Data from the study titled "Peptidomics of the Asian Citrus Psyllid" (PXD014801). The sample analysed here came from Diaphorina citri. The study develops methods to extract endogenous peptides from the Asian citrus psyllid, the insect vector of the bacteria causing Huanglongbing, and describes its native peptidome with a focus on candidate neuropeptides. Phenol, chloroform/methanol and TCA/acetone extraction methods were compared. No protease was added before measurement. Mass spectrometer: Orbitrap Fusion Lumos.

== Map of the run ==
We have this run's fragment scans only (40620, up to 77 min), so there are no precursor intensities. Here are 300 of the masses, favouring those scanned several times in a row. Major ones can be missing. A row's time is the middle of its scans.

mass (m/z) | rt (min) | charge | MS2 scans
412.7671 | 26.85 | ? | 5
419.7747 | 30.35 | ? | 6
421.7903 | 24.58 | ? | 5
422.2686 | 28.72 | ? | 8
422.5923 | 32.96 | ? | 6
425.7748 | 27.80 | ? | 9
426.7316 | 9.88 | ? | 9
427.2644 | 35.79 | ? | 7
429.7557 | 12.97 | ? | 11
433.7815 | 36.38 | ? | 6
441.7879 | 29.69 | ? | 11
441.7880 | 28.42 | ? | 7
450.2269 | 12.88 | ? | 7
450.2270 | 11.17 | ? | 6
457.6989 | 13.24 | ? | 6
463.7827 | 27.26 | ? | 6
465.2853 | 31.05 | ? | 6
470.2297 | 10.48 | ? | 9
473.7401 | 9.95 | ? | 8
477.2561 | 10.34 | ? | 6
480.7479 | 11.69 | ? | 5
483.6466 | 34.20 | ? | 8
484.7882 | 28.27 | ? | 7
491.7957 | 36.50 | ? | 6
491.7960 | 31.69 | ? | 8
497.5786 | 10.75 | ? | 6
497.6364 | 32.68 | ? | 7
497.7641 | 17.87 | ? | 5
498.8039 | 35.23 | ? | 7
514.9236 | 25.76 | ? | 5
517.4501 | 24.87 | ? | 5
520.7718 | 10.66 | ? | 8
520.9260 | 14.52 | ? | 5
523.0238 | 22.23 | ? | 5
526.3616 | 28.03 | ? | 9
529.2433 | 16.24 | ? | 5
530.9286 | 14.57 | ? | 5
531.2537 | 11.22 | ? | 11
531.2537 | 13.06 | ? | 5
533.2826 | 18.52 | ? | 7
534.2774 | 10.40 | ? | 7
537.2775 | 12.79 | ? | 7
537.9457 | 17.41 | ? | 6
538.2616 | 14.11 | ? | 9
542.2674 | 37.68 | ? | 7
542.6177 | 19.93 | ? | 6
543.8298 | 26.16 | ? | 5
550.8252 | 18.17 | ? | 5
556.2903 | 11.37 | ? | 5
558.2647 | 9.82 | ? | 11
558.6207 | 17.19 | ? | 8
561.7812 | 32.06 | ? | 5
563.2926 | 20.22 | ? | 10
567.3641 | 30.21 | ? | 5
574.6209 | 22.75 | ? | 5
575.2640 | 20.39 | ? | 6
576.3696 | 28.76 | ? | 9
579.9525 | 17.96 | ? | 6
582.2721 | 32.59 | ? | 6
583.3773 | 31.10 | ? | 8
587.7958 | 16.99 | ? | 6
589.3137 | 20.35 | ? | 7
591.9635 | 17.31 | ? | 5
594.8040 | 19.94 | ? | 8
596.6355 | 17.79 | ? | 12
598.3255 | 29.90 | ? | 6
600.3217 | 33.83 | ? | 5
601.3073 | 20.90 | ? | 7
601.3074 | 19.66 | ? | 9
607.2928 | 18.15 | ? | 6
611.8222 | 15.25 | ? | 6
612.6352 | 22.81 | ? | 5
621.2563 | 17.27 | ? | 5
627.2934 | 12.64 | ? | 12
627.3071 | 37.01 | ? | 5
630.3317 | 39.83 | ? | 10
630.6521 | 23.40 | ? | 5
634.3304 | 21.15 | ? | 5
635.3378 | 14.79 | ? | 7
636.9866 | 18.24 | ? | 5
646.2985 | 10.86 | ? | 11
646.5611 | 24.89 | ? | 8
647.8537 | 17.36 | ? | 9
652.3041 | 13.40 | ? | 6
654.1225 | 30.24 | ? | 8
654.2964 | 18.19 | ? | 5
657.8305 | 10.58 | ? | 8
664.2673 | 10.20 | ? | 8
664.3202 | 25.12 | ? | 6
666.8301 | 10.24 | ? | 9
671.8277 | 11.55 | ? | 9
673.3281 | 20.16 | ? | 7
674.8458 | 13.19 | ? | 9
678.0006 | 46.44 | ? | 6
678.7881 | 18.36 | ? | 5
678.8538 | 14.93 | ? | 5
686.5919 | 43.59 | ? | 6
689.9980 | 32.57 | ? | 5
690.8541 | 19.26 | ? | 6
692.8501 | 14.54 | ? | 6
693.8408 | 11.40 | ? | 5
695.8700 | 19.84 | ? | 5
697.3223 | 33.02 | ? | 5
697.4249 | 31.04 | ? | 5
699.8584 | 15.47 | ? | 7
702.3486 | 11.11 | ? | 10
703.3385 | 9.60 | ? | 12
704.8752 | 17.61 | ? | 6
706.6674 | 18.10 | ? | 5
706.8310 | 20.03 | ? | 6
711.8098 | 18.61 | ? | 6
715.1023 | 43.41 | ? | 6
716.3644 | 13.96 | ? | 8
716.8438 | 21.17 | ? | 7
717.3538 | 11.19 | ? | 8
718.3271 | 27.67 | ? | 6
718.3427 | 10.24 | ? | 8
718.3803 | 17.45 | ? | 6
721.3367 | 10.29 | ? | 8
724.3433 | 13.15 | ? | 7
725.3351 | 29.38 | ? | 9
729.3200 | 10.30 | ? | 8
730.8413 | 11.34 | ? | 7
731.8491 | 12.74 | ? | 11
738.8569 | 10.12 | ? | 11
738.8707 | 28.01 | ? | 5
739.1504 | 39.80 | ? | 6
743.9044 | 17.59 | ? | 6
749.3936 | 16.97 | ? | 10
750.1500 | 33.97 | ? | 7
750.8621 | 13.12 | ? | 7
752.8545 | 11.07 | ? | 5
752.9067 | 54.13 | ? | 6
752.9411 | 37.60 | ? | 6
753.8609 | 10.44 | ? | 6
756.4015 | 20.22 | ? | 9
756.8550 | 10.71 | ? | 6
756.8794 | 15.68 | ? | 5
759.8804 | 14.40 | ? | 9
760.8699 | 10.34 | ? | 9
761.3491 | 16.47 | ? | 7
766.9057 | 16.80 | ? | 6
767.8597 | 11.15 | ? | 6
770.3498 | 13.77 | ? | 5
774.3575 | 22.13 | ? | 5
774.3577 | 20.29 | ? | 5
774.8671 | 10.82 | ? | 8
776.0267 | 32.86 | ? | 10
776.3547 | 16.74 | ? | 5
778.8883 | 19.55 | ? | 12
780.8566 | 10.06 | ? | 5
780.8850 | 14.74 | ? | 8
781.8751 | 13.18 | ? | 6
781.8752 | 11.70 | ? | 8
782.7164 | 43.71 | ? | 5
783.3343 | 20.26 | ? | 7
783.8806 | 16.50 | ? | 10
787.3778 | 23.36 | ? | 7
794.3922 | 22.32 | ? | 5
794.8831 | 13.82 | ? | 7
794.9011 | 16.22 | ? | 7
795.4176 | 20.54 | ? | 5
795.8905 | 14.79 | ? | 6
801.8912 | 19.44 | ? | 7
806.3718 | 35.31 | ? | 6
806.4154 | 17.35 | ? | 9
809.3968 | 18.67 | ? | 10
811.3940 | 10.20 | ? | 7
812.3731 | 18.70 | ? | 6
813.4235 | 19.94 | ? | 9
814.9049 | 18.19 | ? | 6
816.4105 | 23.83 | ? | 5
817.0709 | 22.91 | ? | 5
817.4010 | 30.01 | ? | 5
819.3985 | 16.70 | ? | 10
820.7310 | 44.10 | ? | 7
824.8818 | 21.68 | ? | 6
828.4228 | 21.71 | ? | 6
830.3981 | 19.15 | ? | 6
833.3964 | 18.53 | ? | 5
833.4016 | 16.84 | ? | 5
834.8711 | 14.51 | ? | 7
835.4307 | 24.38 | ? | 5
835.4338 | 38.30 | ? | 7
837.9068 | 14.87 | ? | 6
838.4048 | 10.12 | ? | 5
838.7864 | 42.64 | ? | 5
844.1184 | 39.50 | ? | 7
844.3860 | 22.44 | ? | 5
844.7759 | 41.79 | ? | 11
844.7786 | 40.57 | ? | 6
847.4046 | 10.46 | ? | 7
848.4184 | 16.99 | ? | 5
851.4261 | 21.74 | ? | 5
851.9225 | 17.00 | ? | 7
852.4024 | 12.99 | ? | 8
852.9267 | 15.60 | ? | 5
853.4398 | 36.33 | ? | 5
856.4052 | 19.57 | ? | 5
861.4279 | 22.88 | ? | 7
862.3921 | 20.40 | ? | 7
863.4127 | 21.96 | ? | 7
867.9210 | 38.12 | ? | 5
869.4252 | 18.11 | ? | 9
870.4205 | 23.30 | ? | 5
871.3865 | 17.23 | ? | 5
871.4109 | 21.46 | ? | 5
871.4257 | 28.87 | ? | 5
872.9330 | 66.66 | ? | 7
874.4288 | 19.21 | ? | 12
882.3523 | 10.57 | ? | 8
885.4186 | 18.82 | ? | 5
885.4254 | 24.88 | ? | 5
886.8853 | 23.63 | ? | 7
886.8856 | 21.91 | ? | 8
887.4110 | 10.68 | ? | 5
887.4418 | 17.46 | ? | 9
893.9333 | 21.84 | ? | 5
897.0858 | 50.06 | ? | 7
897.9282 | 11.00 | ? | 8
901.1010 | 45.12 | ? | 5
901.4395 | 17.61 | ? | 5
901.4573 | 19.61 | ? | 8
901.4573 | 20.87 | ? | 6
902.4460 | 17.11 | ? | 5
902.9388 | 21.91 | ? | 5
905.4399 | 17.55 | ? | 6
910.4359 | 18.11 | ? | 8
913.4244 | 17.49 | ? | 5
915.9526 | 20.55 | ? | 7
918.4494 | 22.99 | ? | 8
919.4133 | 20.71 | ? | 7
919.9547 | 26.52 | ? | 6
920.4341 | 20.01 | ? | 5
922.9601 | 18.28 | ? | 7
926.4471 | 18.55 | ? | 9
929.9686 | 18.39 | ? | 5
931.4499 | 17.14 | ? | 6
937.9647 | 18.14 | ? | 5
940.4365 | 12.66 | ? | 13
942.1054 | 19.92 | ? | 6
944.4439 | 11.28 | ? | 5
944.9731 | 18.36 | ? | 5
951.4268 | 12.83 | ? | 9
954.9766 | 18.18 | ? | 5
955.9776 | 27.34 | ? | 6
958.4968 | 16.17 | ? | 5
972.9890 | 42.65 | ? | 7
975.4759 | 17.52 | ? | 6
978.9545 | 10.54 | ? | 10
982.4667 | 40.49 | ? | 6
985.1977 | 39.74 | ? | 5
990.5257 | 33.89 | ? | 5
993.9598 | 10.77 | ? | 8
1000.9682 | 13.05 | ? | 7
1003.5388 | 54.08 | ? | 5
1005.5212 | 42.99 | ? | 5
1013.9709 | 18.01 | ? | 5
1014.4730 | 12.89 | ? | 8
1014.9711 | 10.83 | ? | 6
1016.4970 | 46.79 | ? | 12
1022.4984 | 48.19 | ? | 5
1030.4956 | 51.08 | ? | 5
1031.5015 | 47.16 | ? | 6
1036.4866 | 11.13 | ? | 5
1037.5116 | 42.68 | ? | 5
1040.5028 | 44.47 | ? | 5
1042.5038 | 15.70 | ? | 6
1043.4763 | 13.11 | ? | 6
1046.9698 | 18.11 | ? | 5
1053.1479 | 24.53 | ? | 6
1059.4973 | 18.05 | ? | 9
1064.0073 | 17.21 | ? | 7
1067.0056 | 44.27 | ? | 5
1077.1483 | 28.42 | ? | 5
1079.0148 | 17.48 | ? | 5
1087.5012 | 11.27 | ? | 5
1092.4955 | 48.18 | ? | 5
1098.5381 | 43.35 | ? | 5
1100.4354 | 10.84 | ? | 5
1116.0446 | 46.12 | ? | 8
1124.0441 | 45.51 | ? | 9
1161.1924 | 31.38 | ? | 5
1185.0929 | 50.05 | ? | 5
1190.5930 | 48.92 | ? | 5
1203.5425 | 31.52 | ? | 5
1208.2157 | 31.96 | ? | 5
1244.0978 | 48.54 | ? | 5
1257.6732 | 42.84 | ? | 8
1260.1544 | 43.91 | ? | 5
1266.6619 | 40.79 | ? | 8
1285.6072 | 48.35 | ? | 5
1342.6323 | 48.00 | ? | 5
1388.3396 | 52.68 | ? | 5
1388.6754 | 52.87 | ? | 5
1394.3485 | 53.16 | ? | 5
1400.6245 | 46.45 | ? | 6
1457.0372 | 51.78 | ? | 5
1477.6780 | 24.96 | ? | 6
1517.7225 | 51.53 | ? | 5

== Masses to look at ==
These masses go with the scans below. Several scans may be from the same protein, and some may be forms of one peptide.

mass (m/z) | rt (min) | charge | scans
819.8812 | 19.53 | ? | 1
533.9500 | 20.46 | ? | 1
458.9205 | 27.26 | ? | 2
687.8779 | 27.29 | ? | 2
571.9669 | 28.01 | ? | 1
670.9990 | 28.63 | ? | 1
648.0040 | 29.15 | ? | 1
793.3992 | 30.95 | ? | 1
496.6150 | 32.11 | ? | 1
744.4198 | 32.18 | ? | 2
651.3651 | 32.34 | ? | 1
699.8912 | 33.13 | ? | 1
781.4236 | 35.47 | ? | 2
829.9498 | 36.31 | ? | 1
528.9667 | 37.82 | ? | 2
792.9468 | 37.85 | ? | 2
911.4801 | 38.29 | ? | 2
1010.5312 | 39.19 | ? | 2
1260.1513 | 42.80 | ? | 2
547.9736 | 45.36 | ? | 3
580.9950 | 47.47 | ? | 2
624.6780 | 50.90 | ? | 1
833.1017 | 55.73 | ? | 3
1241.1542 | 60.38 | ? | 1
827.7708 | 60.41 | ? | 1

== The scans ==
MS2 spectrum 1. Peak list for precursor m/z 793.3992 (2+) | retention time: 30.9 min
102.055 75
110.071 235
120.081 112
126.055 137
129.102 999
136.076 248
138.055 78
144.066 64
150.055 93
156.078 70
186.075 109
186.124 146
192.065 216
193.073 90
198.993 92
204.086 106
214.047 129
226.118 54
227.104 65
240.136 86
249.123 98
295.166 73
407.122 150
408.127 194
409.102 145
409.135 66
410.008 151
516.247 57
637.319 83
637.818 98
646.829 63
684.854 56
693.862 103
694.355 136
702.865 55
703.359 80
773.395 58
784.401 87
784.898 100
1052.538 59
Sequences that fit:
#1 EFKEKEEWGKLY, 0.50
Protein: Cytochrome b-c1 complex subunit 7 (LOC103521458, A0A1S3DMZ0), if the peptide is right
Fragment ions:
m/z 102.055: a1
m/z 120.081: immonium F
m/z 136.076: immonium Y
m/z 249.123: a2
m/z 295.166: y2
m/z 516.247: b4-18
m/z 637.319: b10-18^2
m/z 637.818: b10-17^2
m/z 646.829: y10-17^2
m/z 693.862: b11-18^2
m/z 694.355: b11-17^2
m/z 702.865: b11^2
m/z 773.395: b6-18
m/z 784.401: parent-18^2
m/z 784.898: parent-17^2
m/z 1052.538: y8

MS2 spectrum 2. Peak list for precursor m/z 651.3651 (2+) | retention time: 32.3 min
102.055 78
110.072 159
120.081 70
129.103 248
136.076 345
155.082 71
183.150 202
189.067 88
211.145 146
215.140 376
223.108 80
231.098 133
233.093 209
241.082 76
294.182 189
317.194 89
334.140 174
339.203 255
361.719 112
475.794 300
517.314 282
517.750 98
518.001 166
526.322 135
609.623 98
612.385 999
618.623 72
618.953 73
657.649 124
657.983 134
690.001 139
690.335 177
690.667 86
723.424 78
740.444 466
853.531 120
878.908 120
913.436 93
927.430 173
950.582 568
Sequences that fit:
#1 YSTPIQPVVRAA, 0.99
Protein: Endocuticle structural glycoprotein SgAbd-9-like (LOC103507705, A0A3Q0IPQ4)
Fragment ions:
m/z 136.076: immonium Y
m/z 183.150: internal PI-28
m/z 211.145: internal PI
m/z 223.108: a2
m/z 233.093: b2-18
m/z 317.194: y3
m/z 334.140: b3-18
m/z 339.203: internal PIQ
m/z 475.794: y9^2
m/z 517.314: y10-18^2
m/z 526.322: y10^2
m/z 612.385: y6
m/z 723.424: y7-17
m/z 740.444: y7
m/z 853.531: y8
m/z 950.582: y9

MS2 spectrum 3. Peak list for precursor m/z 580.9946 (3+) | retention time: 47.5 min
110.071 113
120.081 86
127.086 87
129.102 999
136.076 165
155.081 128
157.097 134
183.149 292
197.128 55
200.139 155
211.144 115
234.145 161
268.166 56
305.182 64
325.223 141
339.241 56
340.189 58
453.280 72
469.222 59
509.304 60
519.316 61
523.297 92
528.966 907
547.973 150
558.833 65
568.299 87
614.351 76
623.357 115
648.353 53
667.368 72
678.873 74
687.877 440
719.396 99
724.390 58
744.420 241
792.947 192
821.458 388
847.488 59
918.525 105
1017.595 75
Sequences that fit:
#1 VGPIEEVVAKAETLAKS, 0.99
Protein: ATP synthase subunit beta (LOC103512041, A0A3Q0J398)
Fragment ions:
m/z 127.086: internal GP-28
m/z 129.102: a2
m/z 155.081: internal GP
m/z 157.097: b2
m/z 183.149: internal PI-28
m/z 200.139: internal AK
m/z 211.144: internal PI
m/z 234.145: y2
m/z 268.166: internal GPI
m/z 305.182: y3
m/z 340.189: internal PIE
m/z 509.304: y10^2
m/z 519.316: y5
m/z 528.966: y15^3
m/z 547.973: y16^3
m/z 558.833: y11^2
m/z 568.299: internal PIEEV
m/z 614.351: y12-18^2
m/z 623.357: y12^2
m/z 648.353: y6
m/z 667.368: internal PIEEVV
m/z 678.873: y13-18^2
m/z 687.877: y13^2
m/z 719.396: y7
m/z 724.390: b7
m/z 744.420: y14^2
m/z 792.947: y15^2
m/z 821.458: y16^2
m/z 847.488: y8
m/z 918.525: y9
m/z 1017.595: y10

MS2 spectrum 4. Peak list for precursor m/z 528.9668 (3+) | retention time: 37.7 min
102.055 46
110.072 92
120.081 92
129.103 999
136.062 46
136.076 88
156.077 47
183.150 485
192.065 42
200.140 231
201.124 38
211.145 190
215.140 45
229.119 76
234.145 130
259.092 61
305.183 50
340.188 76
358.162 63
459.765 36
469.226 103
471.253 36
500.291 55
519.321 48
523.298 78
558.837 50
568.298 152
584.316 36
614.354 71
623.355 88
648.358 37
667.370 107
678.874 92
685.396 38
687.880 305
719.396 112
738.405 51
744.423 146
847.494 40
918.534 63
Compared with scan 3, this peptide measures about 156.08 Da lighter. Recurring here: that scan's y6, y7, y8, y9, y11^2, y12^2, y13^2 and y14^2. Shifted by that mass: scan 3's b7 to 568.298 (b5 here).
Sequences that fit:
#1 PIEEVVAKAETLAKS, 0.99
Protein: ATP synthase subunit beta (LOC103512041, A0A3Q0J398)
Fragment ions:
m/z 102.055: immonium E
m/z 183.150: a2
m/z 200.140: internal AK
m/z 201.124: y4-17^2
m/z 211.145: b2
m/z 215.140: internal TL
m/z 229.119: internal EV
m/z 234.145: y2
m/z 259.092: internal EE
m/z 305.183: y3
m/z 340.188: b3
m/z 358.162: internal EEV
m/z 459.765: y9^2
m/z 469.226: b4
m/z 500.291: y10-18^2
m/z 523.298: parent-17^3
m/z 558.837: y11^2
m/z 568.298: b5
m/z 584.316: b11^2
m/z 614.354: y12-18^2
m/z 623.355: y12^2
m/z 648.358: y6
m/z 667.370: b6
m/z 678.874: y13-18^2
m/z 687.880: y13^2
m/z 719.396: y7
m/z 738.405: b7
m/z 744.423: y14^2
m/z 847.494: y8
m/z 918.534: y9

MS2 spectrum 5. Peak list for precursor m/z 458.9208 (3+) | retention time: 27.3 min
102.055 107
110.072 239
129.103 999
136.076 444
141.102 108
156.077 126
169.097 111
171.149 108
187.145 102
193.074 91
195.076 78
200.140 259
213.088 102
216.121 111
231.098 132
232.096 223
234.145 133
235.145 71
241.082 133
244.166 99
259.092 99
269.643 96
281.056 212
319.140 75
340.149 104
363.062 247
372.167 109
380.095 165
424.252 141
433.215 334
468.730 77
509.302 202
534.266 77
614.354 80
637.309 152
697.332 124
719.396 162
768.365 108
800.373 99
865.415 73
Relative to scan 4, this peptide measures about 210.14 Da lighter. Recurring here: scan 4's y2 and y7. Shifted by that mass: that scan's b4 to 259.092 (b2 here).
Sequences that fit:
#1 EEVVAKAETLAKS, 0.90
Protein: ATP synthase subunit beta (LOC103512041, A0A3Q0J398)
Fragment ions:
m/z 102.055: a1
m/z 231.098: a2
m/z 234.145: y2
m/z 241.082: b2-18
m/z 259.092: b2
m/z 340.149: b3-18
m/z 424.252: y8^2
m/z 509.302: y10^2
m/z 614.354: y12-18^2
m/z 719.396: y7

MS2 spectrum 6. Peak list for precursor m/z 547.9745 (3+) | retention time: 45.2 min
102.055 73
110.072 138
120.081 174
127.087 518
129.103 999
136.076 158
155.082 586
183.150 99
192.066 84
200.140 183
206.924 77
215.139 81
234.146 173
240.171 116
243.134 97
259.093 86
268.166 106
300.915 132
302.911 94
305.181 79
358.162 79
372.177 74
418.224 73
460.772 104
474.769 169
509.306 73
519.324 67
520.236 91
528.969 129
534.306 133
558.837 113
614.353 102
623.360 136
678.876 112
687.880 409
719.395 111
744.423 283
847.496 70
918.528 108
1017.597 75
Relative to scan 4, this peptide measures about 57.02 Da heavier. Shared peaks include that scan's y3, y7, y8, y9, y11^2, y12^2, y13^2 and y14^2. Shifted by that mass: scan 4's b2 to 268.166 (b3 here).
Sequences that fit:
#1 GPIEEVVAKAETLAKS, 0.99
Protein: ATP synthase subunit beta (LOC103512041, A0A3Q0J398)
Fragment ions:
m/z 102.055: immonium E
m/z 127.087: a2
m/z 155.082: b2
m/z 200.140: internal AK
m/z 215.139: internal TL
m/z 234.146: y2
m/z 240.171: a3
m/z 243.134: internal IE
m/z 259.093: internal EE
m/z 268.166: b3
m/z 305.181: y3
m/z 358.162: internal EEV
m/z 372.177: internal IEE
m/z 509.306: y10^2
m/z 528.969: y15^3
m/z 558.837: y11^2
m/z 614.353: y12-18^2
m/z 623.360: y12^2
m/z 678.876: y13-18^2
m/z 687.880: y13^2
m/z 719.395: y7
m/z 744.423: y14^2
m/z 847.496: y8
m/z 918.528: y9
m/z 1017.597: y10

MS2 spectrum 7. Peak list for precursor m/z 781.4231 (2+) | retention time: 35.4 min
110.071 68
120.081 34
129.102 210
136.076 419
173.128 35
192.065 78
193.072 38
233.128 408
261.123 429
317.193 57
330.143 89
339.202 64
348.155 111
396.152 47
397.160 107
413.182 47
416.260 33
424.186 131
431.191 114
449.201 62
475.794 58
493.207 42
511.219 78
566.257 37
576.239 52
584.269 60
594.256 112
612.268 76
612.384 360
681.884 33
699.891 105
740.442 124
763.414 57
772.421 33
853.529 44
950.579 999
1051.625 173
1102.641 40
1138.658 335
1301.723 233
Against scan 2, this peptide measures about 260.12 Da heavier. Recurring here: that scan's y3, y6, y7, y8, y9 and y9^2.
Sequences that fit:
#1 YPYSTPIQPVVRAA, 0.99
Protein: Endocuticle structural glycoprotein SgAbd-9-like (LOC103507705, A0A3Q0IPQ4)
Fragment ions:
m/z 136.076: immonium Y
m/z 233.128: a2
m/z 261.123: b2
m/z 317.193: y3
m/z 330.143: internal PYS-18
m/z 339.202: internal PIQ
m/z 348.155: internal PYS
m/z 416.260: y4
m/z 424.186: b3
m/z 449.201: internal PYST
m/z 475.794: y9^2
m/z 493.207: b4-18
m/z 511.219: b4
m/z 584.269: a5
m/z 594.256: b5-18
m/z 612.268: b5
m/z 612.384: y6
m/z 699.891: y13^2
m/z 740.442: y7
m/z 772.421: parent-18^2
m/z 853.529: y8
m/z 950.579: y9
m/z 1051.625: y10
m/z 1138.658: y11
m/z 1301.723: y12

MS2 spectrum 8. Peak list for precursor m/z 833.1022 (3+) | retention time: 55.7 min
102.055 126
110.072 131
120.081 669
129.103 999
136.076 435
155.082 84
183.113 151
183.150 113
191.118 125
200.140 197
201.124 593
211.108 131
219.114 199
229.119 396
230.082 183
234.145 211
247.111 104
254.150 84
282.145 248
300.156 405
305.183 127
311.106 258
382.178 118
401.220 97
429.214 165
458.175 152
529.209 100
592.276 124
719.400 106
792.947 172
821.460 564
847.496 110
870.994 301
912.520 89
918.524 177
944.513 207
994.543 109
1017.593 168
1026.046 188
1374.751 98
Against scan 3, this peptide measures about 756.32 Da heavier. Shared peaks include that scan's y2, y3, y7, y8, y9, y10, y15^2 and y16^2.
Sequences that fit:
#1 EVAFYM(ox)VGPIEEVVAKAETLAKS, 0.99
Protein: ATP synthase subunit beta (LOC103512041, A0A3Q0J398)
Fragment ions:
m/z 102.055: a1
m/z 120.081: immonium F
m/z 136.076: immonium Y
m/z 155.082: internal GP
m/z 191.118: internal AF-28
m/z 200.140: internal AK
m/z 201.124: a2
m/z 211.108: b2-18
m/z 219.114: internal AF
m/z 229.119: b2
m/z 234.145: y2
m/z 247.111: internal M(ox)V
m/z 254.150: internal VGP
m/z 282.145: b3-18
m/z 300.156: b3
m/z 305.183: y3
m/z 311.106: internal YM(ox)
m/z 382.178: internal AFY
m/z 429.214: b4-18
m/z 458.175: internal FYM(ox)
m/z 529.209: internal AFYM(ox)
m/z 592.276: b5-18
m/z 719.400: y7
m/z 792.947: y15^2
m/z 821.460: y16^2
m/z 847.496: y8
m/z 870.994: y17^2
m/z 918.524: y9
m/z 944.513: y18^2
m/z 1017.593: y10
m/z 1026.046: y19^2
m/z 1374.751: y13

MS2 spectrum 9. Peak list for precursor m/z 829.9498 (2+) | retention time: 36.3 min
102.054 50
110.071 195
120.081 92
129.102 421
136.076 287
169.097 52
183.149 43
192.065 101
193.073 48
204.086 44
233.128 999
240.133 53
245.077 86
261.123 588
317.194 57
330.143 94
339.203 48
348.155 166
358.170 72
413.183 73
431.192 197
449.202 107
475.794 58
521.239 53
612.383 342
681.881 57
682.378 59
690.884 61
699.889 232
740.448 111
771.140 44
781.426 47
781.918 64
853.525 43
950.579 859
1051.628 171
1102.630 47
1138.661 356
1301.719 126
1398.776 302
Relative to scan 7, the neutral mass is about 97.05 Da heavier. Shared peaks include that scan's y7, y8, y9, y9^2, y10, y11, y12 and y13^2. Shifted by that mass: that scan's b3 to 521.239 (b4 here).
Sequences that fit:
#1 PYPYSTPIQPVVRAA, 0.99
Protein: Endocuticle structural glycoprotein SgAbd-9-like (LOC103507705, A0A3Q0IPQ4)
Fragment ions:
m/z 136.076: immonium Y
m/z 233.128: a2
m/z 261.123: b2
m/z 317.194: y3
m/z 330.143: internal PYS-18
m/z 339.203: internal PIQ
m/z 348.155: internal PYS
m/z 449.202: internal PYST
m/z 475.794: y9^2
m/z 521.239: b4
m/z 612.383: y6
m/z 690.884: y13-18^2
m/z 699.889: y13^2
m/z 740.448: y7
m/z 781.426: y14^2
m/z 853.525: y8
m/z 950.579: y9
m/z 1051.628: y10
m/z 1138.661: y11
m/z 1301.719: y12
m/z 1398.776: y13

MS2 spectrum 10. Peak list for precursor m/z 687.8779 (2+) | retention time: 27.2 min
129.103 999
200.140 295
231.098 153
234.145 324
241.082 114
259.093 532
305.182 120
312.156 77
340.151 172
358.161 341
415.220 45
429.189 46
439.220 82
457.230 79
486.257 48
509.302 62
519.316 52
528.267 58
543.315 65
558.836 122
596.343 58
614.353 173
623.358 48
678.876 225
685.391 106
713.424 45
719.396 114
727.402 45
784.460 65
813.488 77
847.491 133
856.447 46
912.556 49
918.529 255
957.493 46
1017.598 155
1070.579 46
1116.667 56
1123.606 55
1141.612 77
Same neutral mass as scan 5, at another charge and at about the same time. The peaks in common include that scan's b2, y2, y7 and y10^2.
Sequences that fit:
#1 EEVVAKAETLAKS, 0.99
Protein: ATP synthase subunit beta (LOC103512041, A0A3Q0J398)
Fragment ions:
m/z 200.140: internal AK
m/z 231.098: a2
m/z 234.145: y2
m/z 241.082: b2-18
m/z 259.093: b2
m/z 305.182: y3
m/z 340.151: b3-18
m/z 358.161: b3
m/z 415.220: internal AETL
m/z 439.220: b4-18
m/z 457.230: b4
m/z 509.302: y10^2
m/z 519.316: y5
m/z 528.267: b5
m/z 558.836: y11^2
m/z 614.353: y12-18^2
m/z 623.358: y12^2
m/z 678.876: parent-18^2
m/z 719.396: y7
m/z 727.402: b7
m/z 847.491: y8
m/z 856.447: b8
m/z 918.529: y9
m/z 957.493: b9
m/z 1017.598: y10
m/z 1070.579: b10
m/z 1116.667: y11
m/z 1123.606: b11-18
m/z 1141.612: b11

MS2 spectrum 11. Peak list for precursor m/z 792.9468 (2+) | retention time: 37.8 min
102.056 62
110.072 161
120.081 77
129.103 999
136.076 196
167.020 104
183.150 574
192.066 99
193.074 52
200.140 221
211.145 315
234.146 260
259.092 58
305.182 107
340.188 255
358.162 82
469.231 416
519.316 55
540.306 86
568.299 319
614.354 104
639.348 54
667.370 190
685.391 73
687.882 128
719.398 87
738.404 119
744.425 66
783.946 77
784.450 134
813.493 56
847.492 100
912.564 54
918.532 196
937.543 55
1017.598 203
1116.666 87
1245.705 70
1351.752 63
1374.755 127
Same neutral mass as scan 4, in a different charge state and at about the same time. The peaks in common include that scan's b7, y2, y3, y7, y8, y9, y13^2 and y14^2.
Sequences that fit:
#1 PIEEVVAKAETLAKS, 0.99
Protein: ATP synthase subunit beta (LOC103512041, A0A3Q0J398)
Fragment ions:
m/z 102.056: immonium E
m/z 183.150: a2
m/z 200.140: internal AK
m/z 211.145: b2
m/z 234.146: y2
m/z 259.092: internal EE
m/z 305.182: y3
m/z 340.188: b3
m/z 358.162: internal EEV
m/z 469.231: b4
m/z 519.316: y5
m/z 540.306: a5
m/z 568.299: b5
m/z 614.354: y12-18^2
m/z 667.370: b6
m/z 687.882: y13^2
m/z 719.398: y7
m/z 738.404: b7
m/z 744.425: y14^2
m/z 783.946: parent-18^2
m/z 784.450: parent-18^2+i
m/z 847.492: y8
m/z 918.532: y9
m/z 937.543: b9
m/z 1017.598: y10
m/z 1116.666: y11
m/z 1245.705: y12
m/z 1351.752: b13
m/z 1374.755: y13

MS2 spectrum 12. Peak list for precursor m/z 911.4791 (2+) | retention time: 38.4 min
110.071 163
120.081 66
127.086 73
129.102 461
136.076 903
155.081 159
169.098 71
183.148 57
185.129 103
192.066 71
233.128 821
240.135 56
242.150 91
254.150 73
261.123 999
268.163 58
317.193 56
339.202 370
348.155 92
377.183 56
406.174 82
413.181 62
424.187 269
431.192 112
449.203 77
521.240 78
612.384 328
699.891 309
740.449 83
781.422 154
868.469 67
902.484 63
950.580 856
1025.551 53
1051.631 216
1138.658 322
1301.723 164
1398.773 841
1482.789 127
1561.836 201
Relative to scan 9, the neutral mass is about 163.06 Da heavier. The peaks in common include that scan's y7, y9, y10, y11, y12, y13, y13^2 and y14^2. Shifted by that mass: scan 9's b2 to 424.187 (b3 here).
Sequences that fit:
#1 YPYPYSTPIQPVVRAA, 0.99
Protein: Endocuticle structural glycoprotein SgAbd-9-like (LOC103507705, A0A3Q0IPQ4)
Fragment ions:
m/z 136.076: immonium Y
m/z 233.128: a2
m/z 242.150: internal IQ
m/z 261.123: b2
m/z 317.193: y3
m/z 339.202: internal PIQ
m/z 348.155: internal PYS
m/z 406.174: b3-18
m/z 424.187: b3
m/z 449.203: internal PYST
m/z 521.240: b4
m/z 612.384: y6
m/z 699.891: y13^2
m/z 740.449: y7
m/z 781.422: y14^2
m/z 902.484: parent-18^2
m/z 950.580: y9
m/z 1051.631: y10
m/z 1138.658: y11
m/z 1301.723: y12
m/z 1398.773: y13
m/z 1561.836: y14

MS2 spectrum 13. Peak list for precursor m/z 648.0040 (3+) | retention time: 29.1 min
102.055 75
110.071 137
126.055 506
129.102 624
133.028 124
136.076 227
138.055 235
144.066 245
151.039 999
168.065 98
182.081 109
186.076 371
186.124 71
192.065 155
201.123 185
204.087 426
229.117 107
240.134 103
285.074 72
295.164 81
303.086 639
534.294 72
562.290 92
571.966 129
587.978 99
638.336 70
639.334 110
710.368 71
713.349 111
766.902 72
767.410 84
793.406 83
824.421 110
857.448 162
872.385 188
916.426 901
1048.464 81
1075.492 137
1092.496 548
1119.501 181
Sequences that fit:
#1 VEKEFKEKEEWGKLY, 0.90
Protein: Cytochrome b-c1 complex subunit 7 (LOC103521458, A0A1S3DMZ0)
Fragment ions:
m/z 102.055: immonium E
m/z 136.076: immonium Y
m/z 182.081: y1
m/z 201.123: a2
m/z 229.117: b2
m/z 295.164: y2
m/z 571.966: y13^3
m/z 793.406: y12^2
m/z 824.421: b13^2
m/z 857.448: y13^2

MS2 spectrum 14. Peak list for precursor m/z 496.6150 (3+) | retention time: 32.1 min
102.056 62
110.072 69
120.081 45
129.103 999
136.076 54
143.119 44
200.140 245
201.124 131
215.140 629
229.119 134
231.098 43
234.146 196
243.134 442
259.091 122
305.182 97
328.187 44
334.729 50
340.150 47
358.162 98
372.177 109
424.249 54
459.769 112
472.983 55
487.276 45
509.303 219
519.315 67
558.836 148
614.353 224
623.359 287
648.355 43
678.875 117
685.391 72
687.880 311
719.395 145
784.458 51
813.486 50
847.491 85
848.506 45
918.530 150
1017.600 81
Compared with scan 4, the neutral mass is about 97.06 Da lighter. Recurring here: scan 4's y6, y7, y8, y9, y9^2, y11^2, y12^2 and y13^2. Shifted by that mass: scan 4's b3 to 243.134 (b2 here), b4 to 372.177 (b3 here).
Sequences that fit:
#1 IEEVVAKAETLAKS, 0.99
Protein: ATP synthase subunit beta (LOC103512041, A0A3Q0J398)
Fragment ions:
m/z 102.056: immonium E
m/z 200.140: internal AK
m/z 201.124: y4-17^2
m/z 215.140: a2
m/z 229.119: internal EV
m/z 231.098: internal ET
m/z 234.146: y2
m/z 243.134: b2
m/z 259.091: internal EE
m/z 305.182: y3
m/z 328.187: internal EVV
m/z 340.150: internal EEV-18
m/z 358.162: internal EEV
m/z 372.177: b3
m/z 424.249: y8^2
m/z 459.769: y9^2
m/z 509.303: y10^2
m/z 519.315: y5
m/z 558.836: y11^2
m/z 614.353: y12-18^2
m/z 623.359: y12^2
m/z 648.355: y6
m/z 678.875: y13-18^2
m/z 687.880: y13^2
m/z 719.395: y7
m/z 847.491: y8
m/z 918.530: y9
m/z 1017.600: y10

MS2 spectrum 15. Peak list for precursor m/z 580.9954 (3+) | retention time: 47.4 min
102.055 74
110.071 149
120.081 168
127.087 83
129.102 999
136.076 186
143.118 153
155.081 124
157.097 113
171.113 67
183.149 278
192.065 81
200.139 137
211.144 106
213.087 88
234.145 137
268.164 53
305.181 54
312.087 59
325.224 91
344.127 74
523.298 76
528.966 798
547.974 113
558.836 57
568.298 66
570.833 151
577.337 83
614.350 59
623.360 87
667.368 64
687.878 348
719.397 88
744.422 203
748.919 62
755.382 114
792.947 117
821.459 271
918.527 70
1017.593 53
Same precursor as scan 3 and at about the same time. Shared peaks include that scan's y11^2, y12^2, y13^2, y14^2, y15^2, y15^3, y16^2 and y16^3.
Sequences that fit:
#1 VGPIEEVVAKAETLAKS, 0.99
Protein: ATP synthase subunit beta (LOC103512041, A0A3Q0J398)
Fragment ions:
m/z 102.055: immonium E
m/z 127.087: internal GP-28
m/z 129.102: a2
m/z 143.118: internal VA-28
m/z 155.081: internal GP
m/z 157.097: b2
m/z 171.113: internal VA
m/z 183.149: internal PI-28
m/z 200.139: internal AK
m/z 211.144: internal PI
m/z 234.145: y2
m/z 268.164: internal GPI
m/z 305.181: y3
m/z 528.966: y15^3
m/z 547.974: y16^3
m/z 558.836: y11^2
m/z 568.298: internal PIEEV
m/z 614.350: y12-18^2
m/z 623.360: y12^2
m/z 667.368: internal PIEEVV
m/z 687.878: y13^2
m/z 719.397: y7
m/z 744.422: y14^2
m/z 792.947: y15^2
m/z 821.459: y16^2
m/z 918.527: y9
m/z 1017.593: y10

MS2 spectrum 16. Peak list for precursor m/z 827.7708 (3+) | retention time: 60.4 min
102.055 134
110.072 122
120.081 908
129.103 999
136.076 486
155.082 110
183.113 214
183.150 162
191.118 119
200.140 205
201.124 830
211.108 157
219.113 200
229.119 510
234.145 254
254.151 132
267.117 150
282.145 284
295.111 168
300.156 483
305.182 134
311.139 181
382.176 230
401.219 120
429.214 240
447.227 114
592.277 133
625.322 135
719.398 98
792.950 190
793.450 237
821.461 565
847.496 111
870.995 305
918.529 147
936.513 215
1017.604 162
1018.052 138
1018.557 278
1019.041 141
Against scan 8, this peptide measures about 15.99 Da lighter. Shared peaks include scan 8's y3, y7, y8, y9, y10, y15^2, y16^2 and y17^2. Moved by the same mass, divided by the ion's charge: scan 8's y18^2 to 936.513, y19^2 to 1018.052.
Sequences that fit:
#1 EVAFYMVGPIEEVVAKAETLAKS, 0.99
Protein: ATP synthase subunit beta (LOC103512041, A0A3Q0J398)
Fragment ions:
m/z 102.055: a1
m/z 120.081: immonium F
m/z 136.076: immonium Y
m/z 155.082: internal GP
m/z 191.118: internal AF-28
m/z 200.140: internal AK
m/z 201.124: a2
m/z 211.108: b2-18
m/z 219.113: internal AF
m/z 229.119: b2
m/z 234.145: y2
m/z 254.151: internal VGP
m/z 267.117: internal YM-28
m/z 282.145: b3-18
m/z 295.111: internal YM
m/z 300.156: b3
m/z 305.182: y3
m/z 311.139: internal FY
m/z 382.176: internal AFY
m/z 429.214: b4-18
m/z 447.227: b4
m/z 592.277: b5-18
m/z 719.398: y7
m/z 792.950: y15^2
m/z 793.450: y15^2+i
m/z 821.461: y16^2
m/z 847.496: y8
m/z 870.995: y17^2
m/z 918.529: y9
m/z 936.513: y18^2
m/z 1017.604: y10
m/z 1018.052: y19^2
m/z 1018.557: y19^2+i

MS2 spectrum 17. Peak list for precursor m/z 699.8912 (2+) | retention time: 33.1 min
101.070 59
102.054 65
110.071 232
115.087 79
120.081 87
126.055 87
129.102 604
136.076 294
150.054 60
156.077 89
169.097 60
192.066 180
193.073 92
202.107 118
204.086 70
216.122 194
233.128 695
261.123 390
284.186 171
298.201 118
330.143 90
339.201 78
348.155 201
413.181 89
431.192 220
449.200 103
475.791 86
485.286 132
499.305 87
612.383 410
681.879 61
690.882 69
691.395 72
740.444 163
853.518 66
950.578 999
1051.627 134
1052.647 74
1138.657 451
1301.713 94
Compared with scan 2, this peptide measures about 97.05 Da heavier. The peaks in common include scan 2's y6, y7, y8, y9 and y9^2.
Sequences that fit:
#1 PYSTPIQPVVRAA, 0.99
Protein: Endocuticle structural glycoprotein SgAbd-9-like (LOC103507705, A0A3Q0IPQ4)
Fragment ions:
m/z 101.070: immonium Q
m/z 136.076: immonium Y
m/z 233.128: a2
m/z 261.123: b2
m/z 330.143: b3-18
m/z 339.201: internal PIQ
m/z 348.155: b3
m/z 431.192: b4-18
m/z 449.200: b4
m/z 475.791: y9^2
m/z 612.383: y6
m/z 690.882: parent-18^2
m/z 740.444: y7
m/z 853.518: y8
m/z 950.578: y9
m/z 1051.627: y10
m/z 1138.657: y11
m/z 1301.713: y12

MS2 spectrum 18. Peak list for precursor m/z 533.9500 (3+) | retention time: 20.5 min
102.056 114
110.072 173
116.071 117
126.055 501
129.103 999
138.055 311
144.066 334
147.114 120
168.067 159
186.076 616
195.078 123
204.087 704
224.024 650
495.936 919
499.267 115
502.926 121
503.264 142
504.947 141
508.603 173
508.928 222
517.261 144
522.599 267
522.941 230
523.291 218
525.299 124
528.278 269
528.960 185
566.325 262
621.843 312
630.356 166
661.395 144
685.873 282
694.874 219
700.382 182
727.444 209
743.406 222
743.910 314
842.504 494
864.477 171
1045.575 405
Sequences that fit:
#1 NPEQGSEKDKINLK, 0.90
Protein: Carboxypeptidase (LOC103515678, A0A1S3DC23)
Fragment ions:
m/z 102.056: immonium E
m/z 129.103: y1-18
m/z 147.114: y1
m/z 195.078: b2-17
m/z 495.936: y13^3
m/z 528.278: parent-17^3
m/z 566.325: y10^2
m/z 621.843: y11-17^2
m/z 630.356: y11^2
m/z 685.873: y12-18^2
m/z 694.874: y12^2
m/z 743.406: y13^2
m/z 743.910: y13^2+i

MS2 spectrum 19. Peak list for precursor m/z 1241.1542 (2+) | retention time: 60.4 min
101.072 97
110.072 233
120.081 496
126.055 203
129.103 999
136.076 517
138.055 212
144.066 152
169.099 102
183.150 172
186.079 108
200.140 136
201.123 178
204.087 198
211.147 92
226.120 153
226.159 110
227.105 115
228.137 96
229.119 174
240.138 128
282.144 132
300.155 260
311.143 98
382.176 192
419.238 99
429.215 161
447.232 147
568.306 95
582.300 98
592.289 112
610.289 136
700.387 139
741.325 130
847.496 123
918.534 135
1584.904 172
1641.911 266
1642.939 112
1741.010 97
The same neutral mass as scan 16, at another charge and at about the same time. Recurring here: that scan's b2, b3, b4, y8 and y9.
Sequences that fit:
#1 EVAFYMVGPIEEVVAKAETLAKS, 0.90
Protein: ATP synthase subunit beta (LOC103512041, A0A3Q0J398)
Fragment ions:
m/z 120.081: immonium F
m/z 136.076: immonium Y
m/z 183.150: internal PI-28
m/z 200.140: internal AK
m/z 201.123: a2
m/z 211.147: internal PI
m/z 229.119: b2
m/z 282.144: b3-18
m/z 300.155: b3
m/z 311.143: internal FY
m/z 382.176: internal AFY
m/z 429.215: b4-18
m/z 447.232: b4
m/z 610.289: b5
m/z 741.325: b6
m/z 847.496: y8
m/z 918.534: y9
m/z 1584.904: y15
m/z 1641.911: y16

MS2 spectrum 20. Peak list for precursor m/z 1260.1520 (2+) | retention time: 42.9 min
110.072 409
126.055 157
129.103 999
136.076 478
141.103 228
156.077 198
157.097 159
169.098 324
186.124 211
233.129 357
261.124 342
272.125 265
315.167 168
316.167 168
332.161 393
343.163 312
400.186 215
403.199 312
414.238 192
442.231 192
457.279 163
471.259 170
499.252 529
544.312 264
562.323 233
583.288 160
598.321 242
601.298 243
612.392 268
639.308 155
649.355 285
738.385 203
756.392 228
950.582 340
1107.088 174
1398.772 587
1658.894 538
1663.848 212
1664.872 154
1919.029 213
Sequences that fit:
#1 APFSPTPYPYPYSTPIQPVVRAA, 0.90
Protein: Endocuticle structural glycoprotein SgAbd-9-like (LOC103507705, A0A3Q0IPQ4)
Fragment ions:
m/z 136.076: immonium Y
m/z 141.103: a2
m/z 169.098: b2
m/z 316.167: b3
m/z 332.161: internal PFS
m/z 403.199: b4
m/z 583.288: b6-18
m/z 601.298: b6
m/z 950.582: y9
m/z 1398.772: y13
m/z 1658.894: y15

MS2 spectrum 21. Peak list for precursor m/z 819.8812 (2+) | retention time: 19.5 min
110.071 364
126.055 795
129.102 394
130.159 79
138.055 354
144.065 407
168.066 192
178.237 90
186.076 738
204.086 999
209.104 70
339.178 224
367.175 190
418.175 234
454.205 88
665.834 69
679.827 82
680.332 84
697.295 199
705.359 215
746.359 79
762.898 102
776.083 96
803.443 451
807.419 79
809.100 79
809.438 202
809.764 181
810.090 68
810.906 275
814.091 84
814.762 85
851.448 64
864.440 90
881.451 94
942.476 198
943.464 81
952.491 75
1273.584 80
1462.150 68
Sequences that fit:
#1 ASAHSNEPVAKEHFD, 0.90
Protein: Cytochrome c oxidase subunit 4 (LOC103509664, A0A1S3D1T5)
Fragment ions:
m/z 110.071: immonium H
m/z 339.178: a4
m/z 367.175: b4
m/z 418.175: y3
m/z 454.205: b5
m/z 679.827: b13^2
m/z 680.332: b13^2+i
m/z 697.295: b7
m/z 746.359: y6
m/z 942.476: y8

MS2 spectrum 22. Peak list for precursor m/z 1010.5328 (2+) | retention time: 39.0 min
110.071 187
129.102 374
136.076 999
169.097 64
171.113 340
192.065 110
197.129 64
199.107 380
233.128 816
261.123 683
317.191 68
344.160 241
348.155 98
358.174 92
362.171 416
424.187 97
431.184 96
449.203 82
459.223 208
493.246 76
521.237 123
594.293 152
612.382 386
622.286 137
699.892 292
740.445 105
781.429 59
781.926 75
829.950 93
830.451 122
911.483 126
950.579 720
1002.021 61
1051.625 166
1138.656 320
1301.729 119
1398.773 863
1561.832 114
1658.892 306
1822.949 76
Relative to scan 12, this peptide measures about 198.11 Da heavier. Shared peaks include that scan's y9, y10, y11, y12, y13, y13^2, y14 and y14^2. Moved by the same mass: scan 12's b2 to 459.223 (b4 here), b3 to 622.286 (b5 here).
Sequences that fit:
#1 TPYPYPYSTPIQPVVRAA, 0.99
Protein: Endocuticle structural glycoprotein SgAbd-9-like (LOC103507705, A0A3Q0IPQ4)
Fragment ions:
m/z 136.076: immonium Y
m/z 171.113: a2
m/z 197.129: internal PV
m/z 199.107: b2
m/z 233.128: internal PY-28
m/z 261.123: internal PY
m/z 317.191: y3
m/z 344.160: b3-18
m/z 348.155: internal PYS
m/z 358.174: internal PYP
m/z 362.171: b3
m/z 424.187: internal YPY
m/z 449.203: internal PYST
m/z 459.223: b4
m/z 521.237: internal PYPY
m/z 594.293: a5
m/z 612.382: y6
m/z 622.286: b5
m/z 699.892: y13^2
m/z 740.445: y7
m/z 781.429: y14^2
m/z 781.926: y14^2+i
m/z 829.950: y15^2
m/z 830.451: y15^2+i
m/z 911.483: y16^2
m/z 950.579: y9
m/z 1002.021: parent-17^2
m/z 1051.625: y10
m/z 1138.656: y11
m/z 1301.729: y12
m/z 1398.773: y13
m/z 1561.832: y14
m/z 1658.892: y15

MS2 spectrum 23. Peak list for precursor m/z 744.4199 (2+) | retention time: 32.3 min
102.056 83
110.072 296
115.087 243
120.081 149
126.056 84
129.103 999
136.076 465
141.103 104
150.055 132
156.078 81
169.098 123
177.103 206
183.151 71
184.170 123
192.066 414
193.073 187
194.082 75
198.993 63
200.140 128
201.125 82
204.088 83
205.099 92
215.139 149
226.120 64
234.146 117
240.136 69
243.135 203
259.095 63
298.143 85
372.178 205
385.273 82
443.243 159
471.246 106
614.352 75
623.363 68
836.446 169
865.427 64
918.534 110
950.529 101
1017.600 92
The same neutral mass as scan 14, at another charge and at about the same time. The peaks in common include that scan's b2, b3, y2, y9, y10 and y12^2.
Sequences that fit:
#1 IEEVVAKAETLAKS, 0.90
Protein: ATP synthase subunit beta (LOC103512041, A0A3Q0J398)
Fragment ions:
m/z 102.056: immonium E
m/z 215.139: a2
m/z 234.146: y2
m/z 243.135: b2
m/z 372.178: b3
m/z 471.246: b4
m/z 614.352: y12-18^2
m/z 623.363: y12^2
m/z 918.534: y9
m/z 1017.600: y10

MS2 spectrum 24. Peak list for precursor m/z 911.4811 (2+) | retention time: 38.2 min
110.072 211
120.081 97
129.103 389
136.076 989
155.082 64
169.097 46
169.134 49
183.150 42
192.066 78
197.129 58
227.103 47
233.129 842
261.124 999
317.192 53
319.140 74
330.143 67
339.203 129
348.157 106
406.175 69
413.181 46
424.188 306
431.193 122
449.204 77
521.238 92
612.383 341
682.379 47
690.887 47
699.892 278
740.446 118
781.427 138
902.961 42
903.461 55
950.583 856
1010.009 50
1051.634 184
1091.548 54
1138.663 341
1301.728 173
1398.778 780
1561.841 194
The same precursor as scan 12 and at about the same time. Shared peaks include scan 12's y9, y10, y11, y12, y13, y13^2, y14 and y14^2.
Sequences that fit:
#1 YPYPYSTPIQPVVRAA, 0.99
Protein: Endocuticle structural glycoprotein SgAbd-9-like (LOC103507705, A0A3Q0IPQ4)
Fragment ions:
m/z 136.076: immonium Y
m/z 169.134: internal PV-28
m/z 197.129: internal PV
m/z 233.129: a2
m/z 261.124: b2
m/z 317.192: y3
m/z 330.143: internal PYS-18
m/z 339.203: internal PIQ
m/z 348.157: internal PYS
m/z 406.175: b3-18
m/z 424.188: b3
m/z 449.204: internal PYST
m/z 521.238: b4
m/z 612.383: y6
m/z 690.887: y13-18^2
m/z 699.892: y13^2
m/z 740.446: y7
m/z 781.427: y14^2
m/z 902.961: parent-17^2
m/z 903.461: parent-17^2+i
m/z 950.583: y9
m/z 1051.634: y10
m/z 1138.663: y11
m/z 1301.728: y12
m/z 1398.778: y13
m/z 1561.841: y14

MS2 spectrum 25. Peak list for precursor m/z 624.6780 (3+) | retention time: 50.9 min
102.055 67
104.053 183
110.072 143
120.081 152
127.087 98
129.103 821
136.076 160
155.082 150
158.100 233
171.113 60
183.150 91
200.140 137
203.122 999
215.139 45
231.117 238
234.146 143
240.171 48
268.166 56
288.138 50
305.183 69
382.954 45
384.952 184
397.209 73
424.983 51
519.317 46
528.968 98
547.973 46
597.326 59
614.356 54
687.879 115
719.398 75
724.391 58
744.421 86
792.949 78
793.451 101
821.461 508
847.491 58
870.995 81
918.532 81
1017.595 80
Against scan 15, the neutral mass is about 131.05 Da heavier. Recurring here: scan 15's y9, y10, y13^2, y14^2, y15^2, y15^3, y16^2 and y16^3. Moved by the same mass: scan 15's b2 to 288.138 (b3 here).
Sequences that fit:
#1 MVGPIEEVVAKAETLAKS, 0.99
Protein: ATP synthase subunit beta (LOC103512041, A0A3Q0J398)
Fragment ions:
m/z 102.055: immonium E
m/z 104.053: immonium M
m/z 127.087: internal GP-28
m/z 155.082: internal GP
m/z 171.113: internal VA
m/z 200.140: internal AK
m/z 203.122: a2
m/z 215.139: internal TL
m/z 231.117: b2
m/z 234.146: y2
m/z 268.166: internal GPI
m/z 288.138: b3
m/z 305.183: y3
m/z 397.209: internal GPIE
m/z 519.317: y5
m/z 528.968: y15^3
m/z 547.973: y16^3
m/z 614.356: y12-18^2
m/z 687.879: y13^2
m/z 719.398: y7
m/z 744.421: y14^2
m/z 792.949: y15^2
m/z 793.451: y15^2+i
m/z 821.461: y16^2
m/z 847.491: y8
m/z 870.995: y17^2
m/z 918.532: y9
m/z 1017.595: y10

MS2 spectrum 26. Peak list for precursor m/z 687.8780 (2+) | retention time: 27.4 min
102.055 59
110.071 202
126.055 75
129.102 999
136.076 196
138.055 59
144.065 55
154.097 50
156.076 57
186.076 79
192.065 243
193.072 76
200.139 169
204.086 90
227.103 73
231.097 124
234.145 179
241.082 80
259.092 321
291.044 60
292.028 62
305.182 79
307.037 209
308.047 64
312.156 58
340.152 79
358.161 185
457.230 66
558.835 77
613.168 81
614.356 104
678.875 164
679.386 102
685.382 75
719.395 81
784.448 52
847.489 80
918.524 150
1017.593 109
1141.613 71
The same precursor as scan 10 and at about the same time. The peaks in common include that scan's b11, y2, y3, y7, y8, y9, y10 and y11^2.
Sequences that fit:
#1 EEVVAKAETLAKS, 0.99
Protein: ATP synthase subunit beta (LOC103512041, A0A3Q0J398)
Fragment ions:
m/z 102.055: a1
m/z 231.097: a2
m/z 234.145: y2
m/z 241.082: b2-18
m/z 259.092: b2
m/z 305.182: y3
m/z 340.152: b3-18
m/z 358.161: b3
m/z 457.230: b4
m/z 558.835: y11^2
m/z 614.356: y12-18^2
m/z 678.875: parent-18^2
m/z 719.395: y7
m/z 847.489: y8
m/z 918.524: y9
m/z 1017.593: y10
m/z 1141.613: b11

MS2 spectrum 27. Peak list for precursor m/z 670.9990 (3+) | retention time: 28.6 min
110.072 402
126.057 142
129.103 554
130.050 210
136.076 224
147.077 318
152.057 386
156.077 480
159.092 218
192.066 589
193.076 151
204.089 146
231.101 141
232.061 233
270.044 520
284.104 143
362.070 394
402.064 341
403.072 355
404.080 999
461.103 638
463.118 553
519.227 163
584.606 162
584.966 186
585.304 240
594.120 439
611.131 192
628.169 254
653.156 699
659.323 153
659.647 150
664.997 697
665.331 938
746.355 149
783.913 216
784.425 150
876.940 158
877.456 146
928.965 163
Sequences that fit:
#1 EEWWEKRQKNLVGGDH, 0.90
Protein: ATP synthase subunit d, mitochondrial (LOC103510015, Q0PXU6)
Fragment ions:
m/z 110.072: immonium H
m/z 156.077: y1
m/z 159.092: immonium W
m/z 193.076: y4^2
m/z 231.101: a2
m/z 584.966: y14^3
m/z 585.304: y14^3+i
m/z 664.997: parent-18^3
m/z 665.331: parent-17^3
m/z 783.913: y13^2
m/z 876.940: y14^2

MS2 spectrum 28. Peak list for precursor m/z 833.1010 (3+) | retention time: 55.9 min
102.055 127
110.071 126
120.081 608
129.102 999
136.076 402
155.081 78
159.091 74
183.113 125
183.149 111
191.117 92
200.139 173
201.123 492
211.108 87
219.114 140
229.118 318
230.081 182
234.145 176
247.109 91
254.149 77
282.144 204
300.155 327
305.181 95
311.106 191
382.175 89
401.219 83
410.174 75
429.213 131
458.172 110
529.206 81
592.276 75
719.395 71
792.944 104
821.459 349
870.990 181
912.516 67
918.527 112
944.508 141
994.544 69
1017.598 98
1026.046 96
The same precursor as scan 8 and at about the same time. The peaks in common include that scan's y7, y9, y10, y15^2, y16^2, y17^2, y18^2 and y19^2.
Sequences that fit:
#1 EVAFYM(ox)VGPIEEVVAKAETLAKS, 0.99
Protein: ATP synthase subunit beta (LOC103512041, A0A3Q0J398)
Fragment ions:
m/z 102.055: a1
m/z 120.081: immonium F
m/z 136.076: immonium Y
m/z 155.081: internal GP
m/z 191.117: internal AF-28
m/z 200.139: internal AK
m/z 201.123: a2
m/z 211.108: b2-18
m/z 219.114: internal AF
m/z 229.118: b2
m/z 234.145: y2
m/z 247.109: internal M(ox)V
m/z 254.149: internal VGP
m/z 282.144: b3-18
m/z 300.155: b3
m/z 305.181: y3
m/z 311.106: internal YM(ox)
m/z 382.175: internal AFY
m/z 410.174: internal YM(ox)V
m/z 429.213: b4-18
m/z 458.172: internal FYM(ox)
m/z 592.276: b5-18
m/z 719.395: y7
m/z 792.944: y15^2
m/z 821.459: y16^2
m/z 870.990: y17^2
m/z 918.527: y9
m/z 944.508: y18^2
m/z 1017.598: y10
m/z 1026.046: y19^2

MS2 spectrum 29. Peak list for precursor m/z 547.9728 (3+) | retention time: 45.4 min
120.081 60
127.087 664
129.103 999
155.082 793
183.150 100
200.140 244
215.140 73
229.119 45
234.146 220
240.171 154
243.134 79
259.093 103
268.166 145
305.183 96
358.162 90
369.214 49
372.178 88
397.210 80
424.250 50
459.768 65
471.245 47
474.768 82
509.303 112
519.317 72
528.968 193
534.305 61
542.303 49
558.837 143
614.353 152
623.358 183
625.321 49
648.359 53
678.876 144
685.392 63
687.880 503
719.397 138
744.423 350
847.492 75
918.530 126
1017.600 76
The same precursor as scan 6 and at about the same time. The peaks in common include that scan's y9, y10, y10^2, y11^2, y12^2, y13^2, y14^2 and y15^3.
Sequences that fit:
#1 GPIEEVVAKAETLAKS, 0.99
Protein: ATP synthase subunit beta (LOC103512041, A0A3Q0J398)
Fragment ions:
m/z 127.087: a2
m/z 155.082: b2
m/z 200.140: internal AK
m/z 215.140: internal TL
m/z 229.119: internal EV
m/z 234.146: y2
m/z 240.171: a3
m/z 243.134: internal IE
m/z 259.093: internal EE
m/z 268.166: b3
m/z 305.183: y3
m/z 358.162: internal EEV
m/z 369.214: a4
m/z 372.178: internal IEE
m/z 397.210: b4
m/z 424.250: y8^2
m/z 459.768: y9^2
m/z 471.245: internal IEEV
m/z 509.303: y10^2
m/z 519.317: y5
m/z 528.968: y15^3
m/z 542.303: parent-17^3
m/z 558.837: y11^2
m/z 614.353: y12-18^2
m/z 623.358: y12^2
m/z 625.321: b6
m/z 648.359: y6
m/z 678.876: y13-18^2
m/z 687.880: y13^2
m/z 719.397: y7
m/z 744.423: y14^2
m/z 847.492: y8
m/z 918.530: y9
m/z 1017.600: y10

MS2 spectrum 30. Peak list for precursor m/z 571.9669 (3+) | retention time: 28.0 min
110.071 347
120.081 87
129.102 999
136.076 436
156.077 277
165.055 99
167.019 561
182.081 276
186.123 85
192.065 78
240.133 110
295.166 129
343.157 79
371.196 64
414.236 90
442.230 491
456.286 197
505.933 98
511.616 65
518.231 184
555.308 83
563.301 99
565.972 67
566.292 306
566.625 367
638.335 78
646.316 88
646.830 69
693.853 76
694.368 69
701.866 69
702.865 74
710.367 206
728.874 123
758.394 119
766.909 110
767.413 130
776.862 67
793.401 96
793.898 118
Relative to scan 13, this peptide measures about 228.11 Da lighter. Shared peaks include scan 13's y1, y2 and y12^2. Shifted by that mass, divided by the ion's charge: scan 13's b13^2 to 710.367 (b11^2 here).
Sequences that fit:
#1 KEFKEKEEWGKLY, 0.90
Protein: Cytochrome b-c1 complex subunit 7 (LOC103521458, A0A1S3DMZ0)
Fragment ions:
m/z 120.081: immonium F
m/z 136.076: immonium Y
m/z 182.081: y1
m/z 240.133: b2-18
m/z 295.166: y2
m/z 565.972: parent-18^3
m/z 566.292: parent-17^3
m/z 566.625: parent-17^3+i
m/z 646.316: b10^2
m/z 646.830: y10-17^2
m/z 701.866: b11-17^2
m/z 710.367: b11^2
m/z 728.874: y11^2
m/z 758.394: b12-17^2
m/z 766.909: b12^2
m/z 767.413: b12^2+i
m/z 793.401: y12^2
m/z 793.898: y12^2+i

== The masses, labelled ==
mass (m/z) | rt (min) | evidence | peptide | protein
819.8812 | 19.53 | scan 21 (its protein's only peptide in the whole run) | ASAHSNEPVAKEHFD | Cytochrome c oxidase subunit 4 (A0A1S3D1T5) (rests on one peptide)
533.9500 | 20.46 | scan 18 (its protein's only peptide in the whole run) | NPEQGSEKDKINLK | Carboxypeptidase (A0A1S3DC23) (rests on one peptide)
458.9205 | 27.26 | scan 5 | EEVVAKAETLAKS | ATP synthase subunit beta (A0A3Q0J398)
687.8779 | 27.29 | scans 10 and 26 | EEVVAKAETLAKS | ATP synthase subunit beta (A0A3Q0J398)
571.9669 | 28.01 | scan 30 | KEFKEKEEWGKLY | Cytochrome b-c1 complex subunit 7 (A0A1S3DMZ0)
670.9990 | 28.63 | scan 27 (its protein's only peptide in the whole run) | EEWWEKRQKNLVGGDH | ATP synthase subunit d, mitochondrial (Q0PXU6) (rests on one peptide)
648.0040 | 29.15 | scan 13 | VEKEFKEKEEWGKLY | Cytochrome b-c1 complex subunit 7 (A0A1S3DMZ0)
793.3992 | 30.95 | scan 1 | EFKEKEEWGKLY (uncertain) | Cytochrome b-c1 complex subunit 7 (A0A1S3DMZ0), if the peptide is right
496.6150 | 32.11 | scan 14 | IEEVVAKAETLAKS | ATP synthase subunit beta (A0A3Q0J398)
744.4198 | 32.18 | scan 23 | IEEVVAKAETLAKS | ATP synthase subunit beta (A0A3Q0J398)
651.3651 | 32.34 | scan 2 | YSTPIQPVVRAA | Endocuticle structural glycoprotein SgAbd-9-like (A0A3Q0IPQ4)
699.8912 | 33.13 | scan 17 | PYSTPIQPVVRAA | Endocuticle structural glycoprotein SgAbd-9-like (A0A3Q0IPQ4)
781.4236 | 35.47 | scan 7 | YPYSTPIQPVVRAA | Endocuticle structural glycoprotein SgAbd-9-like (A0A3Q0IPQ4)
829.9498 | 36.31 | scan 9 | PYPYSTPIQPVVRAA | Endocuticle structural glycoprotein SgAbd-9-like (A0A3Q0IPQ4)
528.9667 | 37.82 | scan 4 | PIEEVVAKAETLAKS | ATP synthase subunit beta (A0A3Q0J398)
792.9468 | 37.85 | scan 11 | PIEEVVAKAETLAKS | ATP synthase subunit beta (A0A3Q0J398)
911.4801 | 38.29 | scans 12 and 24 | YPYPYSTPIQPVVRAA | Endocuticle structural glycoprotein SgAbd-9-like (A0A3Q0IPQ4)
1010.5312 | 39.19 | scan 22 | TPYPYPYSTPIQPVVRAA | Endocuticle structural glycoprotein SgAbd-9-like (A0A3Q0IPQ4)
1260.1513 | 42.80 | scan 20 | APFSPTPYPYPYSTPIQPVVRAA | Endocuticle structural glycoprotein SgAbd-9-like (A0A3Q0IPQ4)
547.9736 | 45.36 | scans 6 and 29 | GPIEEVVAKAETLAKS | ATP synthase subunit beta (A0A3Q0J398)
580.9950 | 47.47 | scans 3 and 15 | VGPIEEVVAKAETLAKS | ATP synthase subunit beta (A0A3Q0J398)
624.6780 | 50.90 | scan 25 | MVGPIEEVVAKAETLAKS | ATP synthase subunit beta (A0A3Q0J398)
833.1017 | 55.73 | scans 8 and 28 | EVAFYM(ox)VGPIEEVVAKAETLAKS | ATP synthase subunit beta (A0A3Q0J398)
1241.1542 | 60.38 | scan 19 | EVAFYMVGPIEEVVAKAETLAKS | ATP synthase subunit beta (A0A3Q0J398)
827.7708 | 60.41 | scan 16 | EVAFYMVGPIEEVVAKAETLAKS | ATP synthase subunit beta (A0A3Q0J398)

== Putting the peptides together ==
- Scans 2, 7, 9, 12, 17, 20, 22 and 24: 7 peptides of Endocuticle structural glycoprotein SgAbd-9-like (LOC103507705, A0A3Q0IPQ4). These scans cover residues 166-188 of its 196 residues.
- Scans 3, 4, 5, 6, 8, 10, 11, 14, 15, 16, 19, 23, 25, 26, 28 and 29: 7 peptides of ATP synthase subunit beta (LOC103512041, A0A3Q0J398). These scans cover residues 273-295 of its 295 residues.
- Scans 13 and 30: 2 peptides of Cytochrome b-c1 complex subunit 7 (LOC103521458, A0A1S3DMZ0). These scans cover residues 91-105 of its 105 residues. Scan 1 may belong here too.